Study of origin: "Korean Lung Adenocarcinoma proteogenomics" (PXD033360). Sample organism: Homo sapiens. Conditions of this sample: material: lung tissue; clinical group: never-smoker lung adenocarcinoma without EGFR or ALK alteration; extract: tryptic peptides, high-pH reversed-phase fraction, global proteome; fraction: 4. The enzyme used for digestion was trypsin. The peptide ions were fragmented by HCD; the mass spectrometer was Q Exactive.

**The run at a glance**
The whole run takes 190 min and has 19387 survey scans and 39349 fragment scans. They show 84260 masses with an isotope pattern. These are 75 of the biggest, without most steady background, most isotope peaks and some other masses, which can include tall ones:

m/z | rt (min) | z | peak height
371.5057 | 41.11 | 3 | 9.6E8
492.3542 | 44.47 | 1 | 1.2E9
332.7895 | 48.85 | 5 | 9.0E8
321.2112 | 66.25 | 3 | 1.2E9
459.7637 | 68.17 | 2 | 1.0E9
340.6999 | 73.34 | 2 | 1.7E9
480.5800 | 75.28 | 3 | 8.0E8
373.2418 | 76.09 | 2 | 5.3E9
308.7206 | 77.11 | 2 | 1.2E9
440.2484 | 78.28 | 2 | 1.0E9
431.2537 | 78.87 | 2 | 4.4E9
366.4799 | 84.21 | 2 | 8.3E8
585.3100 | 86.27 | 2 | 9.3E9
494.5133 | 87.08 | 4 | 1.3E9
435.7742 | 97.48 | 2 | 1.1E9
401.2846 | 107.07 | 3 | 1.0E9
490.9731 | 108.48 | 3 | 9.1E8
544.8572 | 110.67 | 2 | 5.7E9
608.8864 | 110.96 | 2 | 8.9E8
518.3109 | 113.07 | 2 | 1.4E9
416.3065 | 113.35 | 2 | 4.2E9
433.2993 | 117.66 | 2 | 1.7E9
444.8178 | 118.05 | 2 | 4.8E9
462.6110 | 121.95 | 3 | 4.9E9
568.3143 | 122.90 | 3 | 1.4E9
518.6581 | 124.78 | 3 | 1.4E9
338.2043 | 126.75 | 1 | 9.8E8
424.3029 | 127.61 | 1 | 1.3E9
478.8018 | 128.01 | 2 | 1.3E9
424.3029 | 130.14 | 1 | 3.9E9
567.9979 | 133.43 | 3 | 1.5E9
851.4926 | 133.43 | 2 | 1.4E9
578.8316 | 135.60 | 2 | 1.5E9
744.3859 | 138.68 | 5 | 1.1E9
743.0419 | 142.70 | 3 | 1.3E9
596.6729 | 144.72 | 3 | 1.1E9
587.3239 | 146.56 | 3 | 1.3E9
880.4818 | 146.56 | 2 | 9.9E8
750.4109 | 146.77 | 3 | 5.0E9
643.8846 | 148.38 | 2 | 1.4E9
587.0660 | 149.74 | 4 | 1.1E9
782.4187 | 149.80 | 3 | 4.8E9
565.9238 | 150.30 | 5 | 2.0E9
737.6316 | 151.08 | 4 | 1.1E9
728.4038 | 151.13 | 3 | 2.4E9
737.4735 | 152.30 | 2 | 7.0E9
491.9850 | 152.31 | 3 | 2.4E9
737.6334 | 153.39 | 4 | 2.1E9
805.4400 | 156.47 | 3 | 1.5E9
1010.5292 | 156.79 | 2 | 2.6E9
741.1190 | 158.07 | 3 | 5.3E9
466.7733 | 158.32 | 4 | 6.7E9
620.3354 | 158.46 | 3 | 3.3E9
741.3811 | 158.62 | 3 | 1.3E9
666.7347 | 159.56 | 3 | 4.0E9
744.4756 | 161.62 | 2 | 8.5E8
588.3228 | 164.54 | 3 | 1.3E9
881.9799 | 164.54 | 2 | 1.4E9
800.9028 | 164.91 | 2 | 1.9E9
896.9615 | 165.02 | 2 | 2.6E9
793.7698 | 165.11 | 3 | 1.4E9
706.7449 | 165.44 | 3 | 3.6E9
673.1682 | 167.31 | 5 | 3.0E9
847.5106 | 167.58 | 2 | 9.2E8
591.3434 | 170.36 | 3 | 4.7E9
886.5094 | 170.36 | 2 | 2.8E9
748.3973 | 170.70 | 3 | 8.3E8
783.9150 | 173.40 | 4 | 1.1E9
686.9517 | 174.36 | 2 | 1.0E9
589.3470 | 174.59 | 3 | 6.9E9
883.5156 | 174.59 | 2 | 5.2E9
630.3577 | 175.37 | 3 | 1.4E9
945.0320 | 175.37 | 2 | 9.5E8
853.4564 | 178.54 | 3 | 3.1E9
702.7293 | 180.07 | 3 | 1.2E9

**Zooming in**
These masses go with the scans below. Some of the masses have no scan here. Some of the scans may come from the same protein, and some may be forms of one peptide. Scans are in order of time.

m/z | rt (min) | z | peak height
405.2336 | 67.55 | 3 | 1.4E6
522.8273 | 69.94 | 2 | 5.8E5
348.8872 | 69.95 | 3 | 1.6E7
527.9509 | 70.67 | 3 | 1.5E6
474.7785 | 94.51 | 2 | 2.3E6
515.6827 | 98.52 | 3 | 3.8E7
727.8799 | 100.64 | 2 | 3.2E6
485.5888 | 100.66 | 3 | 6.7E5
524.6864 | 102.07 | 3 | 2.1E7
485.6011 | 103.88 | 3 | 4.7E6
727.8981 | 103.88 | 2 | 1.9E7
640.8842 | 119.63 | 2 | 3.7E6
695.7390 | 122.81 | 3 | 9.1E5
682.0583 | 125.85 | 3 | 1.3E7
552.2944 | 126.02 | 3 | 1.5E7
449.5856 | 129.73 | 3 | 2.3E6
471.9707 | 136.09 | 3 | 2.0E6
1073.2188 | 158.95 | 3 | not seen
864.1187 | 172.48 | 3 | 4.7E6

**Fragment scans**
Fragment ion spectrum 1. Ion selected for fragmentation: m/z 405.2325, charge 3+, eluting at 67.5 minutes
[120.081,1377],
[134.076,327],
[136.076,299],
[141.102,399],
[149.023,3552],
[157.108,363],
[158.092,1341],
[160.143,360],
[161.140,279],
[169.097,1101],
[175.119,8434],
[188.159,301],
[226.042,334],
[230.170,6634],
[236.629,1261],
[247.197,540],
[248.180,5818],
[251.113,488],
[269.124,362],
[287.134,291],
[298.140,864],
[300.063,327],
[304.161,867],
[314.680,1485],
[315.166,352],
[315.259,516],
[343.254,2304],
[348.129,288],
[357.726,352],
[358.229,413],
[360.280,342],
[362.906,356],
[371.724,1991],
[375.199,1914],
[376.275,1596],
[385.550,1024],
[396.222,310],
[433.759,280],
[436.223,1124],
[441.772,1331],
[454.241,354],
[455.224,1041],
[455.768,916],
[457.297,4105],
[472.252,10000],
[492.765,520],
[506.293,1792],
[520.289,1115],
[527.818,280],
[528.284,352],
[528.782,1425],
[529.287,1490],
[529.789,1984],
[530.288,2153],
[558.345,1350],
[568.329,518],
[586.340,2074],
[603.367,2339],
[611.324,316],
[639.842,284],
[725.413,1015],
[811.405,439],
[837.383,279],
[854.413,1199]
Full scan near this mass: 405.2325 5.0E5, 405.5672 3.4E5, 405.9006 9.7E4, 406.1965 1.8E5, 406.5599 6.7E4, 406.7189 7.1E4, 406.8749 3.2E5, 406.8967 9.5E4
Proposed peptide: [TMT6plex]-LNERPAER (confidence 99%)
Peak identities:
175.119 y1 +R
304.161 y2 +E
375.199 y3 +A
472.252 y4 +P
236.629 y4^2
314.680 y5^2 +R
436.223 y7^2 +NE
343.254 b1 +[TMT6plex]-L
457.297 b2 +N
586.340 b3 +E
371.724 b4^2 +R
455.768 b6^2 +PA
520.289 b7^2 +E
157.108 y1-H2O
158.092 y1-NH3
287.134 y2-NH3
454.241 y4-H2O
455.224 y4-NH3
611.324 y5-NH3
854.413 y7-NH3
568.329 b3-H2O
725.413 b4-NH3
315.259 a1
558.345 a3
141.102 internal PA-CO
169.097 internal PA
298.140 internal PAE
230.170 tag ion

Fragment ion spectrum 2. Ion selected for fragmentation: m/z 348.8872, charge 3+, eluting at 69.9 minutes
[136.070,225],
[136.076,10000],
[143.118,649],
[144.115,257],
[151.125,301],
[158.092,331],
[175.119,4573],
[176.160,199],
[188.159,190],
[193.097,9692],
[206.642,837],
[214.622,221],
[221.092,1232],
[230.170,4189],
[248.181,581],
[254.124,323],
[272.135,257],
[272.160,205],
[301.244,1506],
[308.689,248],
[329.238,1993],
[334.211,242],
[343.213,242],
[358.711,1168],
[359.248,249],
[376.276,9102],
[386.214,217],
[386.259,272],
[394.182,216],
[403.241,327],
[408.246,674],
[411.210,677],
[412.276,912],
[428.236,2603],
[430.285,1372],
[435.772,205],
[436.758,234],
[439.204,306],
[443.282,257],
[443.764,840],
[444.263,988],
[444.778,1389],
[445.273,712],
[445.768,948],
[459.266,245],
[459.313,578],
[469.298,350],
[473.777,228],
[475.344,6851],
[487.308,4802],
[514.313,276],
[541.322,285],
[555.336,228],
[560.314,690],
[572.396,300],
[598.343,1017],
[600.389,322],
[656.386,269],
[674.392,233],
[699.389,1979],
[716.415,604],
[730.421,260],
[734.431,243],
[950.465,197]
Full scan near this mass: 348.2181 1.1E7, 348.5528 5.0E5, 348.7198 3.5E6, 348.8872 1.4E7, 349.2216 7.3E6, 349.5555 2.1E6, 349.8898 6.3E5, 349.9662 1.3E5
Proposed peptide: [TMT6plex]-VTGLNRR (confidence 95%)
Peak identities:
175.119 y1 +R
716.415 y6
358.711 y6^2
329.238 b1 +[TMT6plex]-V
430.285 b2 +T
487.308 b3 +G
600.389 b4 +L
435.772 b6^2 +NR
158.092 y1-NH3
428.236 y3-NH3
214.622 y3-NH3^2
541.322 y4-NH3
598.343 y5-NH3
699.389 y6-NH3
412.276 b2-H2O
469.298 b3-H2O
301.244 a1
459.313 a3
572.396 a4
343.213 prec-NH3^3
272.160 internal TGL
230.170 tag ion

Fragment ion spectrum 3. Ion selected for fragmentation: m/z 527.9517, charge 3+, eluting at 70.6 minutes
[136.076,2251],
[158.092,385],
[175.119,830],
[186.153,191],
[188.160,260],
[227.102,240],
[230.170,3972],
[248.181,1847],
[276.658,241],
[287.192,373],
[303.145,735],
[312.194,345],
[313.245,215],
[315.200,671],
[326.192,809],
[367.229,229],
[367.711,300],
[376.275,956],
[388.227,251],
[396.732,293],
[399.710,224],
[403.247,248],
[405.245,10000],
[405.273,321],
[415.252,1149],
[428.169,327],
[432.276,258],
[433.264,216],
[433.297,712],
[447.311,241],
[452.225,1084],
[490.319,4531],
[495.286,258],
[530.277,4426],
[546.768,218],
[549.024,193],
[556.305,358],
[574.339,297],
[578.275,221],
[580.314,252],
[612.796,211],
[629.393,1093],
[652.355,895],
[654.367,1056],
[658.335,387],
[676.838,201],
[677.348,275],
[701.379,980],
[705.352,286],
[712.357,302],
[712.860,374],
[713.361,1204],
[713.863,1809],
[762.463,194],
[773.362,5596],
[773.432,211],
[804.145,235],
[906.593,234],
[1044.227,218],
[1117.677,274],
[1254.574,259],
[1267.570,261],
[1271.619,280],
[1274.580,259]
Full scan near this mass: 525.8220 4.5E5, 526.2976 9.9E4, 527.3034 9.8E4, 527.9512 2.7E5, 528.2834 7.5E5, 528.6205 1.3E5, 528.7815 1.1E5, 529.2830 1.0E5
Proposed peptide: [TMT6plex]-GQN[Deamidated]QDYRGGK[TMT6plex] (confidence 98%)
Peak identities:
376.275 y1 +K[TMT6plex]
433.297 y2 +G
490.319 y3 +G
405.245 y5^2 +YR
287.192 b1 +[TMT6plex]-G
415.252 b2 +Q
530.277 b3 +N[Deamidated]
658.335 b4 +Q
773.362 b5 +D
546.768 b7^2 +YR
629.393 y4-NH3
315.200 y4-NH3^2
396.732 y5-NH3^2
136.076 Y immonium
230.170 tag ion

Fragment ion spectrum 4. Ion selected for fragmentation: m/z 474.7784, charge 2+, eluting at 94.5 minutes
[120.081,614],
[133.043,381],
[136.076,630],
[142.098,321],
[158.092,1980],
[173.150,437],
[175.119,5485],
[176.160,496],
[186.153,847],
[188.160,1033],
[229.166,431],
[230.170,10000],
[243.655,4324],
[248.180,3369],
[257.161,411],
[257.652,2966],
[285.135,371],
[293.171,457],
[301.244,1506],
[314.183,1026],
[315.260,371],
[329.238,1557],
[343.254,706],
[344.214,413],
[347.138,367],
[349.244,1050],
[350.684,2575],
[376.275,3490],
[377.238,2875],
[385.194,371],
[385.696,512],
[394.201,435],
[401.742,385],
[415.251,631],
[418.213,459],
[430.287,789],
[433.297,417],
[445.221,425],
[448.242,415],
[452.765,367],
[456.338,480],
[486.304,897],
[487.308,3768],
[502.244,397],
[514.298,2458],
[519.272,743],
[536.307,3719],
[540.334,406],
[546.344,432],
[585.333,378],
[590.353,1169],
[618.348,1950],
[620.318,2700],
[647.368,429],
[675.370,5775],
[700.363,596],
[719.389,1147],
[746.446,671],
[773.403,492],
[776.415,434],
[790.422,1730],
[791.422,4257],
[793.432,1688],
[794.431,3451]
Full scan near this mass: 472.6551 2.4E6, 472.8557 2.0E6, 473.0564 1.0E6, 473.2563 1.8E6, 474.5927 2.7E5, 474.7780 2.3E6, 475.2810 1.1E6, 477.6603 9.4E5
Proposed peptide: [TMT6plex]-VTGMGVR (confidence 99%)
Peak identities:
175.119 y1 +R
519.272 y5
620.318 y6 +T
329.238 b1 +[TMT6plex]-V
430.287 b2 +T
487.308 b3 +G
618.348 b4 +M
675.370 b5 +G
158.092 y1-NH3
257.161 y2-NH3
314.183 y3-NH3
445.221 y4-NH3
502.244 y5-NH3
301.244 a1
590.353 a4
347.138 internal TGMG
230.170 tag ion

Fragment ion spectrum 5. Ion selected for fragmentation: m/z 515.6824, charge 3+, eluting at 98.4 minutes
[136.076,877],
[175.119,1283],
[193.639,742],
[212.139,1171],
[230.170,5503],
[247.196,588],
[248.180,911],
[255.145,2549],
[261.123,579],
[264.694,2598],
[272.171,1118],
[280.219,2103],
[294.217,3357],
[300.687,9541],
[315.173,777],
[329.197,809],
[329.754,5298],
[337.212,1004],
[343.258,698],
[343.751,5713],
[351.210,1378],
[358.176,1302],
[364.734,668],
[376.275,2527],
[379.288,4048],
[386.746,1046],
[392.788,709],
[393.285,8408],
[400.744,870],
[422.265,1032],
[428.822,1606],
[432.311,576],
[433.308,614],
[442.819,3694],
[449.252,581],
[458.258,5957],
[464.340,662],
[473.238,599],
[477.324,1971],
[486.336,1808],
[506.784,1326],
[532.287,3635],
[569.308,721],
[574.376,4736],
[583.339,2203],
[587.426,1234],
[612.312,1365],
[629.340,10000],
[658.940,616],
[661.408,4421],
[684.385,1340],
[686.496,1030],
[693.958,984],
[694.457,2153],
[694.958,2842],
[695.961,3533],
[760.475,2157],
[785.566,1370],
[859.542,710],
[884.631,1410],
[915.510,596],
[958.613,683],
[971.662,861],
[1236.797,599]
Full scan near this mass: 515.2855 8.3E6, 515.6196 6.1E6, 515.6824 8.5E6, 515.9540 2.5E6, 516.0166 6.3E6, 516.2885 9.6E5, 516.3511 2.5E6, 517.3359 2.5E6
Proposed peptide: [TMT6plex]-K[TMT6plex]VVVSPTK[TMT6plex] (confidence 99%)
Peak identities:
376.275 y1 +K[TMT6plex]
477.324 y2 +T
574.376 y3 +P
661.408 y4 +S
760.475 y5 +V
859.542 y6 +V
958.613 y7 +V
587.426 b1 +[TMT6plex]-K[TMT6plex]
294.217 b1^2
686.496 b2 +V
343.751 b2^2
785.566 b3 +V
393.285 b3^2
884.631 b4 +V
442.819 b4^2
971.662 b5 +S
486.336 b5^2
230.170 tag ion

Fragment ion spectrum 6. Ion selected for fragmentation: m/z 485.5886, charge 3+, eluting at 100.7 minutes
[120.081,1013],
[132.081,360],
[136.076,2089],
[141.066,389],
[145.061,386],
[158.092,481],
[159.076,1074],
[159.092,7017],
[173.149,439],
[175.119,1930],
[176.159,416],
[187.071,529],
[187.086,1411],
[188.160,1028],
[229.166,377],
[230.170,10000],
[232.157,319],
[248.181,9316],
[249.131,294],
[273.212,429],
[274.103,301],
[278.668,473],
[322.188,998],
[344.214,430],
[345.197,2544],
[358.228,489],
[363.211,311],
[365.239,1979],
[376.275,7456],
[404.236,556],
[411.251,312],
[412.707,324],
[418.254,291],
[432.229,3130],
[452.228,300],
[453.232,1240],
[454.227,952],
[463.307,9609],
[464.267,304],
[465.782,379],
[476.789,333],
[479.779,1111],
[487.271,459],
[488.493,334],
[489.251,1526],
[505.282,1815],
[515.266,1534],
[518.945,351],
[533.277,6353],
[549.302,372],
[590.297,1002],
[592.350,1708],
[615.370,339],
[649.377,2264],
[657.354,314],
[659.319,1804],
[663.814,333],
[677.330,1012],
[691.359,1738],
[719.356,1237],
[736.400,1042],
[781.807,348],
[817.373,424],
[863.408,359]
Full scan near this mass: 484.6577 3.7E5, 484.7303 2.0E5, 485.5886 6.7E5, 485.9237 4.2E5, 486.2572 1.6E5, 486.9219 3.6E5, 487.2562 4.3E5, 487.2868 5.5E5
Proposed peptide: [TMT6plex]-N[Deamidated]STWSGESK[TMT6plex] (confidence 98%)
Peak identities:
376.275 y1 +K[TMT6plex]
463.307 y2 +S
232.157 y2^2
592.350 y3 +E
649.377 y4 +G
736.400 y5 +S
345.197 b1 +[TMT6plex]-N[Deamidated]
432.229 b2 +S
533.277 b3 +T
719.356 b4 +W
863.408 b6 +SG
453.232 y6-NH3^2
515.266 b3-H2O
404.236 a2
505.282 a3
691.359 a4
145.061 internal SG
159.076 internal GE-CO
187.071 internal GE
274.103 internal SGE
159.092 W immonium
230.170 tag ion

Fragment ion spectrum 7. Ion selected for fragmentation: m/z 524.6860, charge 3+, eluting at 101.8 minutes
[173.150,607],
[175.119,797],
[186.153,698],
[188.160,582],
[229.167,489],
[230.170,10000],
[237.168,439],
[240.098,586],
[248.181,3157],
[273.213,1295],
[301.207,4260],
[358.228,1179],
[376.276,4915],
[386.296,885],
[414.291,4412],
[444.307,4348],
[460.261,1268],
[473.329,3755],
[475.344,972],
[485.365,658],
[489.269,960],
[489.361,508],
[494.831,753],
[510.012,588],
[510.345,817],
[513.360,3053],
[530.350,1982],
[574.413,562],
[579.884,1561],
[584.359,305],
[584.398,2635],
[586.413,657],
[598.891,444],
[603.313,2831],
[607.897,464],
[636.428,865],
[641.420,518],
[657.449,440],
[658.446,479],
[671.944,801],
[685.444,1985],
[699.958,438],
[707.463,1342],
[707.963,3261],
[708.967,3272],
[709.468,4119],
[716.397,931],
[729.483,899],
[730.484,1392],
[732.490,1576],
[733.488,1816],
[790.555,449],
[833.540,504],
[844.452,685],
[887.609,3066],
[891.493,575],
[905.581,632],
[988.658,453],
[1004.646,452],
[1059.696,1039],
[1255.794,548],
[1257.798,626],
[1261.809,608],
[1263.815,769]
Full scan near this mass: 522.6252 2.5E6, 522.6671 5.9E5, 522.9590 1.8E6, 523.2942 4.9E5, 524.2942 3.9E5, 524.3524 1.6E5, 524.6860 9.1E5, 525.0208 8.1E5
Proposed peptide: [TMT6plex]-ALVATPGK[TMT6plex]K[TMT6plex] (confidence 99%)
Peak identities:
376.276 y1 +K[TMT6plex]
790.555 y3 +GK[TMT6plex]
887.609 y4 +P
444.307 y4^2
988.658 y5 +T
494.831 y5^2
1059.696 y6 +A
530.350 y6^2
579.884 y7^2 +V
636.428 y8^2 +L
301.207 b1 +[TMT6plex]-A
414.291 b2 +L
513.360 b3 +V
584.398 b4 +A
685.444 b5 +T
598.891 b8^2 +PGK[TMT6plex]
273.213 a1
386.296 a2
485.365 a3
657.449 a5
230.170 tag ion

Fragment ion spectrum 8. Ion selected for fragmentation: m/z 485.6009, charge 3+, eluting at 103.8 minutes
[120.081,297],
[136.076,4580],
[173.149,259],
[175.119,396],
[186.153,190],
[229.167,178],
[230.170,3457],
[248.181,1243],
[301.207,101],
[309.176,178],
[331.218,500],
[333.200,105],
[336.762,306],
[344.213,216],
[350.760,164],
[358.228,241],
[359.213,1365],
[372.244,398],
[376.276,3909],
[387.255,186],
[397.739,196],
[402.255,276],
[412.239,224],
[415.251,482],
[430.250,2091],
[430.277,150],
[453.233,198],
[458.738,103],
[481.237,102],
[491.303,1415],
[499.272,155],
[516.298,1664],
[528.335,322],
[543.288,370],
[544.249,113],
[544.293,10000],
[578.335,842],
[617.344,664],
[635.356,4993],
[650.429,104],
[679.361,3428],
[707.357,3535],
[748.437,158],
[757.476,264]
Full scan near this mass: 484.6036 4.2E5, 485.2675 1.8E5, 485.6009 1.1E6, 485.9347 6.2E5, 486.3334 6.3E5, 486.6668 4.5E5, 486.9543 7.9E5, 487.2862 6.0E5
Proposed peptide: [TMT6plex]-EANYIGSDK[TMT6plex] (confidence 99%)
Peak identities:
376.276 y1 +K[TMT6plex]
491.303 y2 +D
578.335 y3 +S
635.356 y4 +G
748.437 y5 +I
359.213 b1 +[TMT6plex]-E
430.250 b2 +A
544.293 b3 +N
707.357 b4 +Y
617.344 y4-H2O
309.176 y4-H2O^2
412.239 b2-H2O
331.218 a1
402.255 a2
516.298 a3
679.361 a4
136.076 Y immonium
230.170 tag ion

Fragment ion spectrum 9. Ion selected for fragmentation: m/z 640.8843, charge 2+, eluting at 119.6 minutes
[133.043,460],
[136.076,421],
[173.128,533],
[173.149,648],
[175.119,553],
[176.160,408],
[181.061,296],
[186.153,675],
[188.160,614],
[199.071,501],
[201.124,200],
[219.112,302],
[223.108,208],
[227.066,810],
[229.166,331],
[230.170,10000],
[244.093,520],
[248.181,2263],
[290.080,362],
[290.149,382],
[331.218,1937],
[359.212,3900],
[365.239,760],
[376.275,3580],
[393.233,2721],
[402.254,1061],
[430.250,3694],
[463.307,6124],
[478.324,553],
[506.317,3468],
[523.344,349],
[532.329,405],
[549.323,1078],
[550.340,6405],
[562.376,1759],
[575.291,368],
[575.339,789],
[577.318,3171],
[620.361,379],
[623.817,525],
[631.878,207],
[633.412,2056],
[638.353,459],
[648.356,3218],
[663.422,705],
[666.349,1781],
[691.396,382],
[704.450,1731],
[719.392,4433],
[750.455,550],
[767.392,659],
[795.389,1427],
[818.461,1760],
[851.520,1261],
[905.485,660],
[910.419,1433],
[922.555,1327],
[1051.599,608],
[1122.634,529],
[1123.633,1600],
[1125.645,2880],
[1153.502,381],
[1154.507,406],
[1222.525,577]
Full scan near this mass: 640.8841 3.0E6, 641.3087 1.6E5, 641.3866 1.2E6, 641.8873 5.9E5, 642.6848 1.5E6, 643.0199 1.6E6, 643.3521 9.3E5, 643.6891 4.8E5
Proposed peptide: [TMT6plex]-EAFAAVSK[TMT6plex] (confidence 99%)
Peak identities:
376.275 y1 +K[TMT6plex]
463.307 y2 +S
562.376 y3 +V
633.412 y4 +A
704.450 y5 +A
851.520 y6 +F
922.555 y7 +A
359.212 b1 +[TMT6plex]-E
430.250 b2 +A
577.318 b3 +F
648.356 b4 +A
719.392 b5 +A
818.461 b6 +V
905.485 b7 +S
331.218 a1
402.254 a2
549.323 a3
620.361 a4
691.396 a5
631.878 prec-H2O^2
219.112 internal AF
290.149 internal AFA
230.170 tag ion

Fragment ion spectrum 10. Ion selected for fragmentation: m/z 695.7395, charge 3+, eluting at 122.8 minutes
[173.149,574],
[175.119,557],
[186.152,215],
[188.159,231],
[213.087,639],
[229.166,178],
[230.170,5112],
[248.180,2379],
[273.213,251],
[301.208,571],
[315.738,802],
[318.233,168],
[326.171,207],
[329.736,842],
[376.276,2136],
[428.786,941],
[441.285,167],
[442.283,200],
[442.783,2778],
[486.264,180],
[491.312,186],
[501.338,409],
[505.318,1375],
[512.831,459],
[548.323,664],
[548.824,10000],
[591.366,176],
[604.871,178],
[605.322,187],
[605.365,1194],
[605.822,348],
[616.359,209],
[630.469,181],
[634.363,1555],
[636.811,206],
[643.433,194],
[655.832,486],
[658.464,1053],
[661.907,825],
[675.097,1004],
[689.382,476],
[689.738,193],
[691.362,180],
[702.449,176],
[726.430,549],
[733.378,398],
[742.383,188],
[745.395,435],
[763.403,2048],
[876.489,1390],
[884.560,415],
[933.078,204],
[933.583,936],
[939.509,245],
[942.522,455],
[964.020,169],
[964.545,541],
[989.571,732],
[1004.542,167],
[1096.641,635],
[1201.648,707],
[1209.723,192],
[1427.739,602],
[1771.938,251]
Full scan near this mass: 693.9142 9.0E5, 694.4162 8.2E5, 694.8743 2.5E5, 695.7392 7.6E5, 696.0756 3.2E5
Proposed peptide: [TMT6plex]-AK[TMT6plex]PEPDILEEEK[TMT6plex] (confidence 99%)
Peak identities:
376.276 y1 +K[TMT6plex]
505.318 y2 +E
634.363 y3 +E
763.403 y4 +E
876.489 y5 +L
989.571 y6 +I
1201.648 y8 +PD
1427.739 y10 +PE
301.208 b1 +[TMT6plex]-A
658.464 b2 +K[TMT6plex]
329.736 b2^2
884.560 b4 +PE
442.783 b4^2
491.312 b5^2 +P
1096.641 b6 +D
548.824 b6^2
1209.723 b7 +I
605.365 b7^2
661.907 b8^2 +L
726.430 b9^2 +E
745.395 y4-H2O
273.213 a1
630.469 a2
689.738 prec-H2O^3
213.087 internal PD
326.171 internal PDI
230.170 tag ion

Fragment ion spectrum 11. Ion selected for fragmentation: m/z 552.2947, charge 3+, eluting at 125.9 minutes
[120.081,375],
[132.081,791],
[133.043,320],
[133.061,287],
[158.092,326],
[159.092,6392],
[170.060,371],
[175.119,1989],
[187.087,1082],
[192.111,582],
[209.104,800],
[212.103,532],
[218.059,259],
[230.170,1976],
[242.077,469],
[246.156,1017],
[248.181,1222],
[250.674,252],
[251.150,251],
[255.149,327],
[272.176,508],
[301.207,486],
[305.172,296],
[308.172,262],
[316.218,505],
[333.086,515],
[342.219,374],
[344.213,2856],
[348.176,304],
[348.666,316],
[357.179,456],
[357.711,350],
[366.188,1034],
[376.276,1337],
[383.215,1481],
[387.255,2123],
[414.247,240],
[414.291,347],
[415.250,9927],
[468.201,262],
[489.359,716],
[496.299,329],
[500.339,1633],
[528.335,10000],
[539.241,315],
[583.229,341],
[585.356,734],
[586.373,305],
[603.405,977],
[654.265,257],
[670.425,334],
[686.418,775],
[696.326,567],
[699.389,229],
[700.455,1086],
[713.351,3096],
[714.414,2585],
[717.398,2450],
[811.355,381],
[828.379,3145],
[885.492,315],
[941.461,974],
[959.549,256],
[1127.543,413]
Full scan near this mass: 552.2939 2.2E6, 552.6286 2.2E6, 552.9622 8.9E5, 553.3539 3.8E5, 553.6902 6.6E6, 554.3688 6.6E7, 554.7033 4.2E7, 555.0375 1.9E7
Proposed peptide: [TMT6plex]-NAIWIDC[Carbamidomethyl]GIHAR (confidence 99%)
Peak identities:
175.119 y1 +R
246.156 y2 +A
383.215 y3 +H
192.111 y3^2
496.299 y4 +I
713.351 y6 +C[Carbamidomethyl]G
357.179 y6^2
828.379 y7 +D
941.461 y8 +I
1127.543 y9 +W
344.213 b1 +[TMT6plex]-N
415.250 b2 +A
528.335 b3 +I
714.414 b4 +W
158.092 y1-NH3
366.188 y3-NH3
696.326 y6-NH3
348.666 y6-NH3^2
811.355 y7-NH3
316.218 a1
387.255 a2
500.339 a3
686.418 a4
209.104 internal HA
218.059 internal C[Carbamidomethyl]G
251.150 internal IH
308.172 internal GIH
333.086 internal DC[Carbamidomethyl]G
468.201 internal C[Carbamidomethyl]GIH
133.043 C(cam) immonium
159.092 W immonium
230.170 tag ion

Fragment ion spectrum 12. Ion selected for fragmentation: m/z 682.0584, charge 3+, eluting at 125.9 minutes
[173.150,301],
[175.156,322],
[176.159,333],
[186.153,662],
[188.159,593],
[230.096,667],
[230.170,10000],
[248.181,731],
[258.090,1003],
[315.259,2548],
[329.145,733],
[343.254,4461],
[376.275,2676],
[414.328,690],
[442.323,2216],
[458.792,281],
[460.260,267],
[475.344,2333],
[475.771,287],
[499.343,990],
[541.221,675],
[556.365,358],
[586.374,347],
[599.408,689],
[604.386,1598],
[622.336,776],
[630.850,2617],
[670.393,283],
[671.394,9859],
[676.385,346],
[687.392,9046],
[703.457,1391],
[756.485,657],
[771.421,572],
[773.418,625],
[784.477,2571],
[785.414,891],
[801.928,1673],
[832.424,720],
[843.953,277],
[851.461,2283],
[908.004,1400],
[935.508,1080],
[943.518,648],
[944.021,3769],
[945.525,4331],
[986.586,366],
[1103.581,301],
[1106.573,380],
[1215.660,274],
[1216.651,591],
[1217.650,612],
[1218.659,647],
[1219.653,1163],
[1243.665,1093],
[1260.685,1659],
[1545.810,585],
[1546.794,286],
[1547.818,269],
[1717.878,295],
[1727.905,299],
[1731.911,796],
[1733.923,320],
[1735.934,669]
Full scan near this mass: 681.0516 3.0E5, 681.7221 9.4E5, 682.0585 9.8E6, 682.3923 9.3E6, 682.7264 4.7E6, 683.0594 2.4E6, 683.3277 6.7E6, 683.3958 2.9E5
Proposed peptide: [TMT6plex]-LVGGDIPC[Carbamidomethyl]SGRVEVK[TMT6plex] (confidence 99%)
Peak identities:
376.275 y1 +K[TMT6plex]
475.344 y2 +V
604.386 y3 +E
703.457 y4 +V
458.792 y6^2 +GR
1260.685 y9 +PC[Carbamidomethyl]S
630.850 y9^2
687.392 y10^2 +I
773.418 y12^2 +GD
801.928 y13^2 +G
851.461 y14^2 +V
343.254 b1 +[TMT6plex]-L
442.323 b2 +V
499.343 b3 +G
556.365 b4 +G
671.394 b5 +D
784.477 b6 +I
785.414 b13^2
586.374 y3-H2O
986.586 y7-NH3
1243.665 y9-NH3
622.336 y9-NH3^2
315.259 a1
414.328 a2
756.485 a6
676.385 prec-NH3^3
230.096 internal PC[Carbamidomethyl]-CO
258.090 internal PC[Carbamidomethyl]
329.145 internal VGGD
230.170 tag ion

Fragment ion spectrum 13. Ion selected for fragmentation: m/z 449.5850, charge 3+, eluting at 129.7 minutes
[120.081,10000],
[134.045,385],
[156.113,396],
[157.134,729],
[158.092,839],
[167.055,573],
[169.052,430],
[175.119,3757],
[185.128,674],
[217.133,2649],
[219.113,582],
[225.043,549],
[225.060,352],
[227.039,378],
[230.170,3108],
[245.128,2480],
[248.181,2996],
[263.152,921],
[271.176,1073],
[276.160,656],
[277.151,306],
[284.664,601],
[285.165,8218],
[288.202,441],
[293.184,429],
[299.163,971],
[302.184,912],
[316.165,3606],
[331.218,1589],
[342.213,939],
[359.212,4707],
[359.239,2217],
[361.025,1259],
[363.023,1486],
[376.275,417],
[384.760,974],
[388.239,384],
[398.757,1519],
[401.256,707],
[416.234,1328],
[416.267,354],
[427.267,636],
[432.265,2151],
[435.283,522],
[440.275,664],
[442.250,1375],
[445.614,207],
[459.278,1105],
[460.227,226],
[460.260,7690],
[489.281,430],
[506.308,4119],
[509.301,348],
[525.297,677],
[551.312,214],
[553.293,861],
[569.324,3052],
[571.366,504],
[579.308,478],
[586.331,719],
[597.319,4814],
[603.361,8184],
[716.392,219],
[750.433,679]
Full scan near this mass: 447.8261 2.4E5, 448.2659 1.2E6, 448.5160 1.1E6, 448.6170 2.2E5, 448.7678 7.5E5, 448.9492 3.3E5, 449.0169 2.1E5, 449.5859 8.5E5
Proposed peptide: [TMT6plex]-ETHFPFAIR (confidence 99%)
Peak identities:
175.119 y1 +R
288.202 y2 +I
359.239 y3 +A
506.308 y4 +F
603.361 y5 +P
302.184 y5^2
750.433 y6 +F
359.212 b1 +[TMT6plex]-E
460.260 b2 +T
597.319 b3 +H
299.163 b3^2
158.092 y1-NH3
271.176 y2-NH3
342.213 y3-NH3
489.281 y4-NH3
586.331 y5-NH3
442.250 b2-H2O
579.308 b3-H2O
331.218 a1
432.265 a2
569.324 a3
157.134 internal AI-CO
185.128 internal AI
217.133 internal FP-CO
219.113 internal FA
245.128 internal FP
316.165 internal PFA
120.081 F immonium
230.170 tag ion

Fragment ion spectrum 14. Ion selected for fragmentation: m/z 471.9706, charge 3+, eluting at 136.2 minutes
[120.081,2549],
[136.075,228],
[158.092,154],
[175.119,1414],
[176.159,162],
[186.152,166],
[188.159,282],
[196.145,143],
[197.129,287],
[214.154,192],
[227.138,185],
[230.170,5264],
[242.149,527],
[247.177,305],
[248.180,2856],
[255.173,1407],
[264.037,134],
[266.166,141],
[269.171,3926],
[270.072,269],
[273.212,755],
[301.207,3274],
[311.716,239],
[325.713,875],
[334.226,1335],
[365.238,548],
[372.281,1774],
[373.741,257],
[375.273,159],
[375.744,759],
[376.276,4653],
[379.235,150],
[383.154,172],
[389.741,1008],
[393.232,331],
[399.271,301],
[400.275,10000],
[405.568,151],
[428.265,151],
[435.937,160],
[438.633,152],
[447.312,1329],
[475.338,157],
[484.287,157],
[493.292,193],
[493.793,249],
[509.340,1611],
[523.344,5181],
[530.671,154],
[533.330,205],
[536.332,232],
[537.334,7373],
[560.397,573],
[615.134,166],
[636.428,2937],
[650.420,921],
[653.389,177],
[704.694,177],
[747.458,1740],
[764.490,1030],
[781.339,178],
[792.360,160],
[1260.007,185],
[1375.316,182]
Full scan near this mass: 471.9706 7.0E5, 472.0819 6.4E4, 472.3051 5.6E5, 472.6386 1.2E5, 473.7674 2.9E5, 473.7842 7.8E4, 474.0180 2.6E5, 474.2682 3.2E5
Proposed peptide: [TMT6plex]-AVHLQLFK[TMT6plex] (confidence 99%)
Peak identities:
376.276 y1 +K[TMT6plex]
523.344 y2 +F
636.428 y3 +L
764.490 y4 +Q
301.207 b1 +[TMT6plex]-A
400.275 b2 +V
537.334 b3 +H
269.171 b3^2
650.420 b4 +L
325.713 b4^2
389.741 b5^2 +Q
747.458 y4-NH3
273.212 a1
372.281 a2
509.340 a3
214.154 internal LQ-CO
242.149 internal LQ
120.081 F immonium
230.170 tag ion

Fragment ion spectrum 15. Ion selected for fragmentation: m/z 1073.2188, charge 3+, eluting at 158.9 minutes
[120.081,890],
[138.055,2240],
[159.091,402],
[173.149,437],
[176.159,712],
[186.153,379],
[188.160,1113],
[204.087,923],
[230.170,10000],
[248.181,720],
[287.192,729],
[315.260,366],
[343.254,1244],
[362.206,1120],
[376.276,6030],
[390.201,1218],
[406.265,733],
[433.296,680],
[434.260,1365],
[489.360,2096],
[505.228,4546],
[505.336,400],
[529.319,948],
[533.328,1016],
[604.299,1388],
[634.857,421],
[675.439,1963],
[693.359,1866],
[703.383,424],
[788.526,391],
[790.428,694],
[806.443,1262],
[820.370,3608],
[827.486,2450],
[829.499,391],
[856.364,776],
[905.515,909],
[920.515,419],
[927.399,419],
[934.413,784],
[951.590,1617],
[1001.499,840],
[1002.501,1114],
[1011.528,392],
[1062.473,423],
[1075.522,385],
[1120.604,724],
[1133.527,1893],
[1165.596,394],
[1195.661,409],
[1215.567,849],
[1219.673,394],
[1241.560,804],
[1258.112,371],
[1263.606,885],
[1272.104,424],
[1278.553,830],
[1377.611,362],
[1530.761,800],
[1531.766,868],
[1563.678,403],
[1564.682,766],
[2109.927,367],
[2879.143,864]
Proposed peptide: [TMT6plex]-C[Carbamidomethyl]DVTDNQSEVADK[TMT6plex]TEDYLWLK[TMT6plex] at M+1 (confidence 99%)
Peak identities:
376.276 y1 +K[TMT6plex]
489.360 y2 +L
675.439 y3 +W
788.526 y4 +L
951.590 y5 +Y
1195.661 y7 +ED
827.486 y9^2 +K[TMT6plex]T
920.515 y11^2 +AD
390.201 b1 +[TMT6plex]-C[Carbamidomethyl]
505.228 b2 +D
604.299 b3 +V
820.370 b5 +TD
934.413 b6 +N
1062.473 b7 +Q
1278.553 b9 +SE
1377.611 b10 +V
1563.678 b12 +AD
1133.527 b16^2
362.206 a1
703.383 internal DK[TMT6plex]TE
159.091 W immonium
230.170 tag ion
1564.682 b12 iso1

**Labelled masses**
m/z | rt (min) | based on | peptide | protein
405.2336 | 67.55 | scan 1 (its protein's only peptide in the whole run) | [TMT6plex]-LNERPAER | NAT10 (rests on one peptide)
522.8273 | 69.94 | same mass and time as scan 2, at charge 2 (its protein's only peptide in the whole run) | [TMT6plex]-VTGLNRR | PNPT1 (rests on one peptide)
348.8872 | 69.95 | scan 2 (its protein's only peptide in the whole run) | [TMT6plex]-VTGLNRR | PNPT1 (rests on one peptide)
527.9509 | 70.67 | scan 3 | [TMT6plex]-GQN[Deamidated]QDYRGGK[TMT6plex] | NCL
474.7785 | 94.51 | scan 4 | [TMT6plex]-VTGMGVR | CASP7
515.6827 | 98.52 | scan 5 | [TMT6plex]-K[TMT6plex]VVVSPTK[TMT6plex] | NCL
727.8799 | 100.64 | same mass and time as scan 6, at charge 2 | [TMT6plex]-N[Deamidated]STWSGESK[TMT6plex] | NCL
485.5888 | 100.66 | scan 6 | [TMT6plex]-N[Deamidated]STWSGESK[TMT6plex] | NCL
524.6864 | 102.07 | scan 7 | [TMT6plex]-ALVATPGK[TMT6plex]K[TMT6plex] | NCL
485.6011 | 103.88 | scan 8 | [TMT6plex]-EANYIGSDK[TMT6plex] | SAA1 (or a close relative)
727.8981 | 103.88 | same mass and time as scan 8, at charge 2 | [TMT6plex]-EANYIGSDK[TMT6plex] | SAA1 (or a close relative)
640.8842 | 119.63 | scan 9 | [TMT6plex]-EAFAAVSK[TMT6plex] | CPB2
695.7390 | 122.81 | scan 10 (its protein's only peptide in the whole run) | [TMT6plex]-AK[TMT6plex]PEPDILEEEK[TMT6plex] | TMEM192 (rests on one peptide)
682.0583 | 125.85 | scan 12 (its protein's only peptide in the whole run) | [TMT6plex]-LVGGDIPC[Carbamidomethyl]SGRVEVK[TMT6plex] | CD163 (rests on one peptide)
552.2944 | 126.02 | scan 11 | [TMT6plex]-NAIWIDC[Carbamidomethyl]GIHAR | CPB2
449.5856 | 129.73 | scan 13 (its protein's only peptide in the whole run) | [TMT6plex]-ETHFPFAIR | HEATR1 (rests on one peptide)
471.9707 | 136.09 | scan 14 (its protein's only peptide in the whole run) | [TMT6plex]-AVHLQLFK[TMT6plex] | DENND1C (rests on one peptide)
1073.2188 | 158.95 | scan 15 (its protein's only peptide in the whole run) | [TMT6plex]-C[Carbamidomethyl]DVTDNQSEVADK[TMT6plex]TEDYLWLK[TMT6plex] at M+1 | NUP93 (rests on one peptide)
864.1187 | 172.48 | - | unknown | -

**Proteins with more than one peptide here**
- Scans 3, 5, 6 and 7: 4 peptides of Nucleolin (NCL, P19338). These scans cover residues 63-70, 117-125 and 468-486 of its 710 residues.
- Scans 9 and 11: 2 peptides of Carboxypeptidase B2 (CPB2, Q96IY4). These scans cover residues 172-183 and 407-414 of its 423 residues.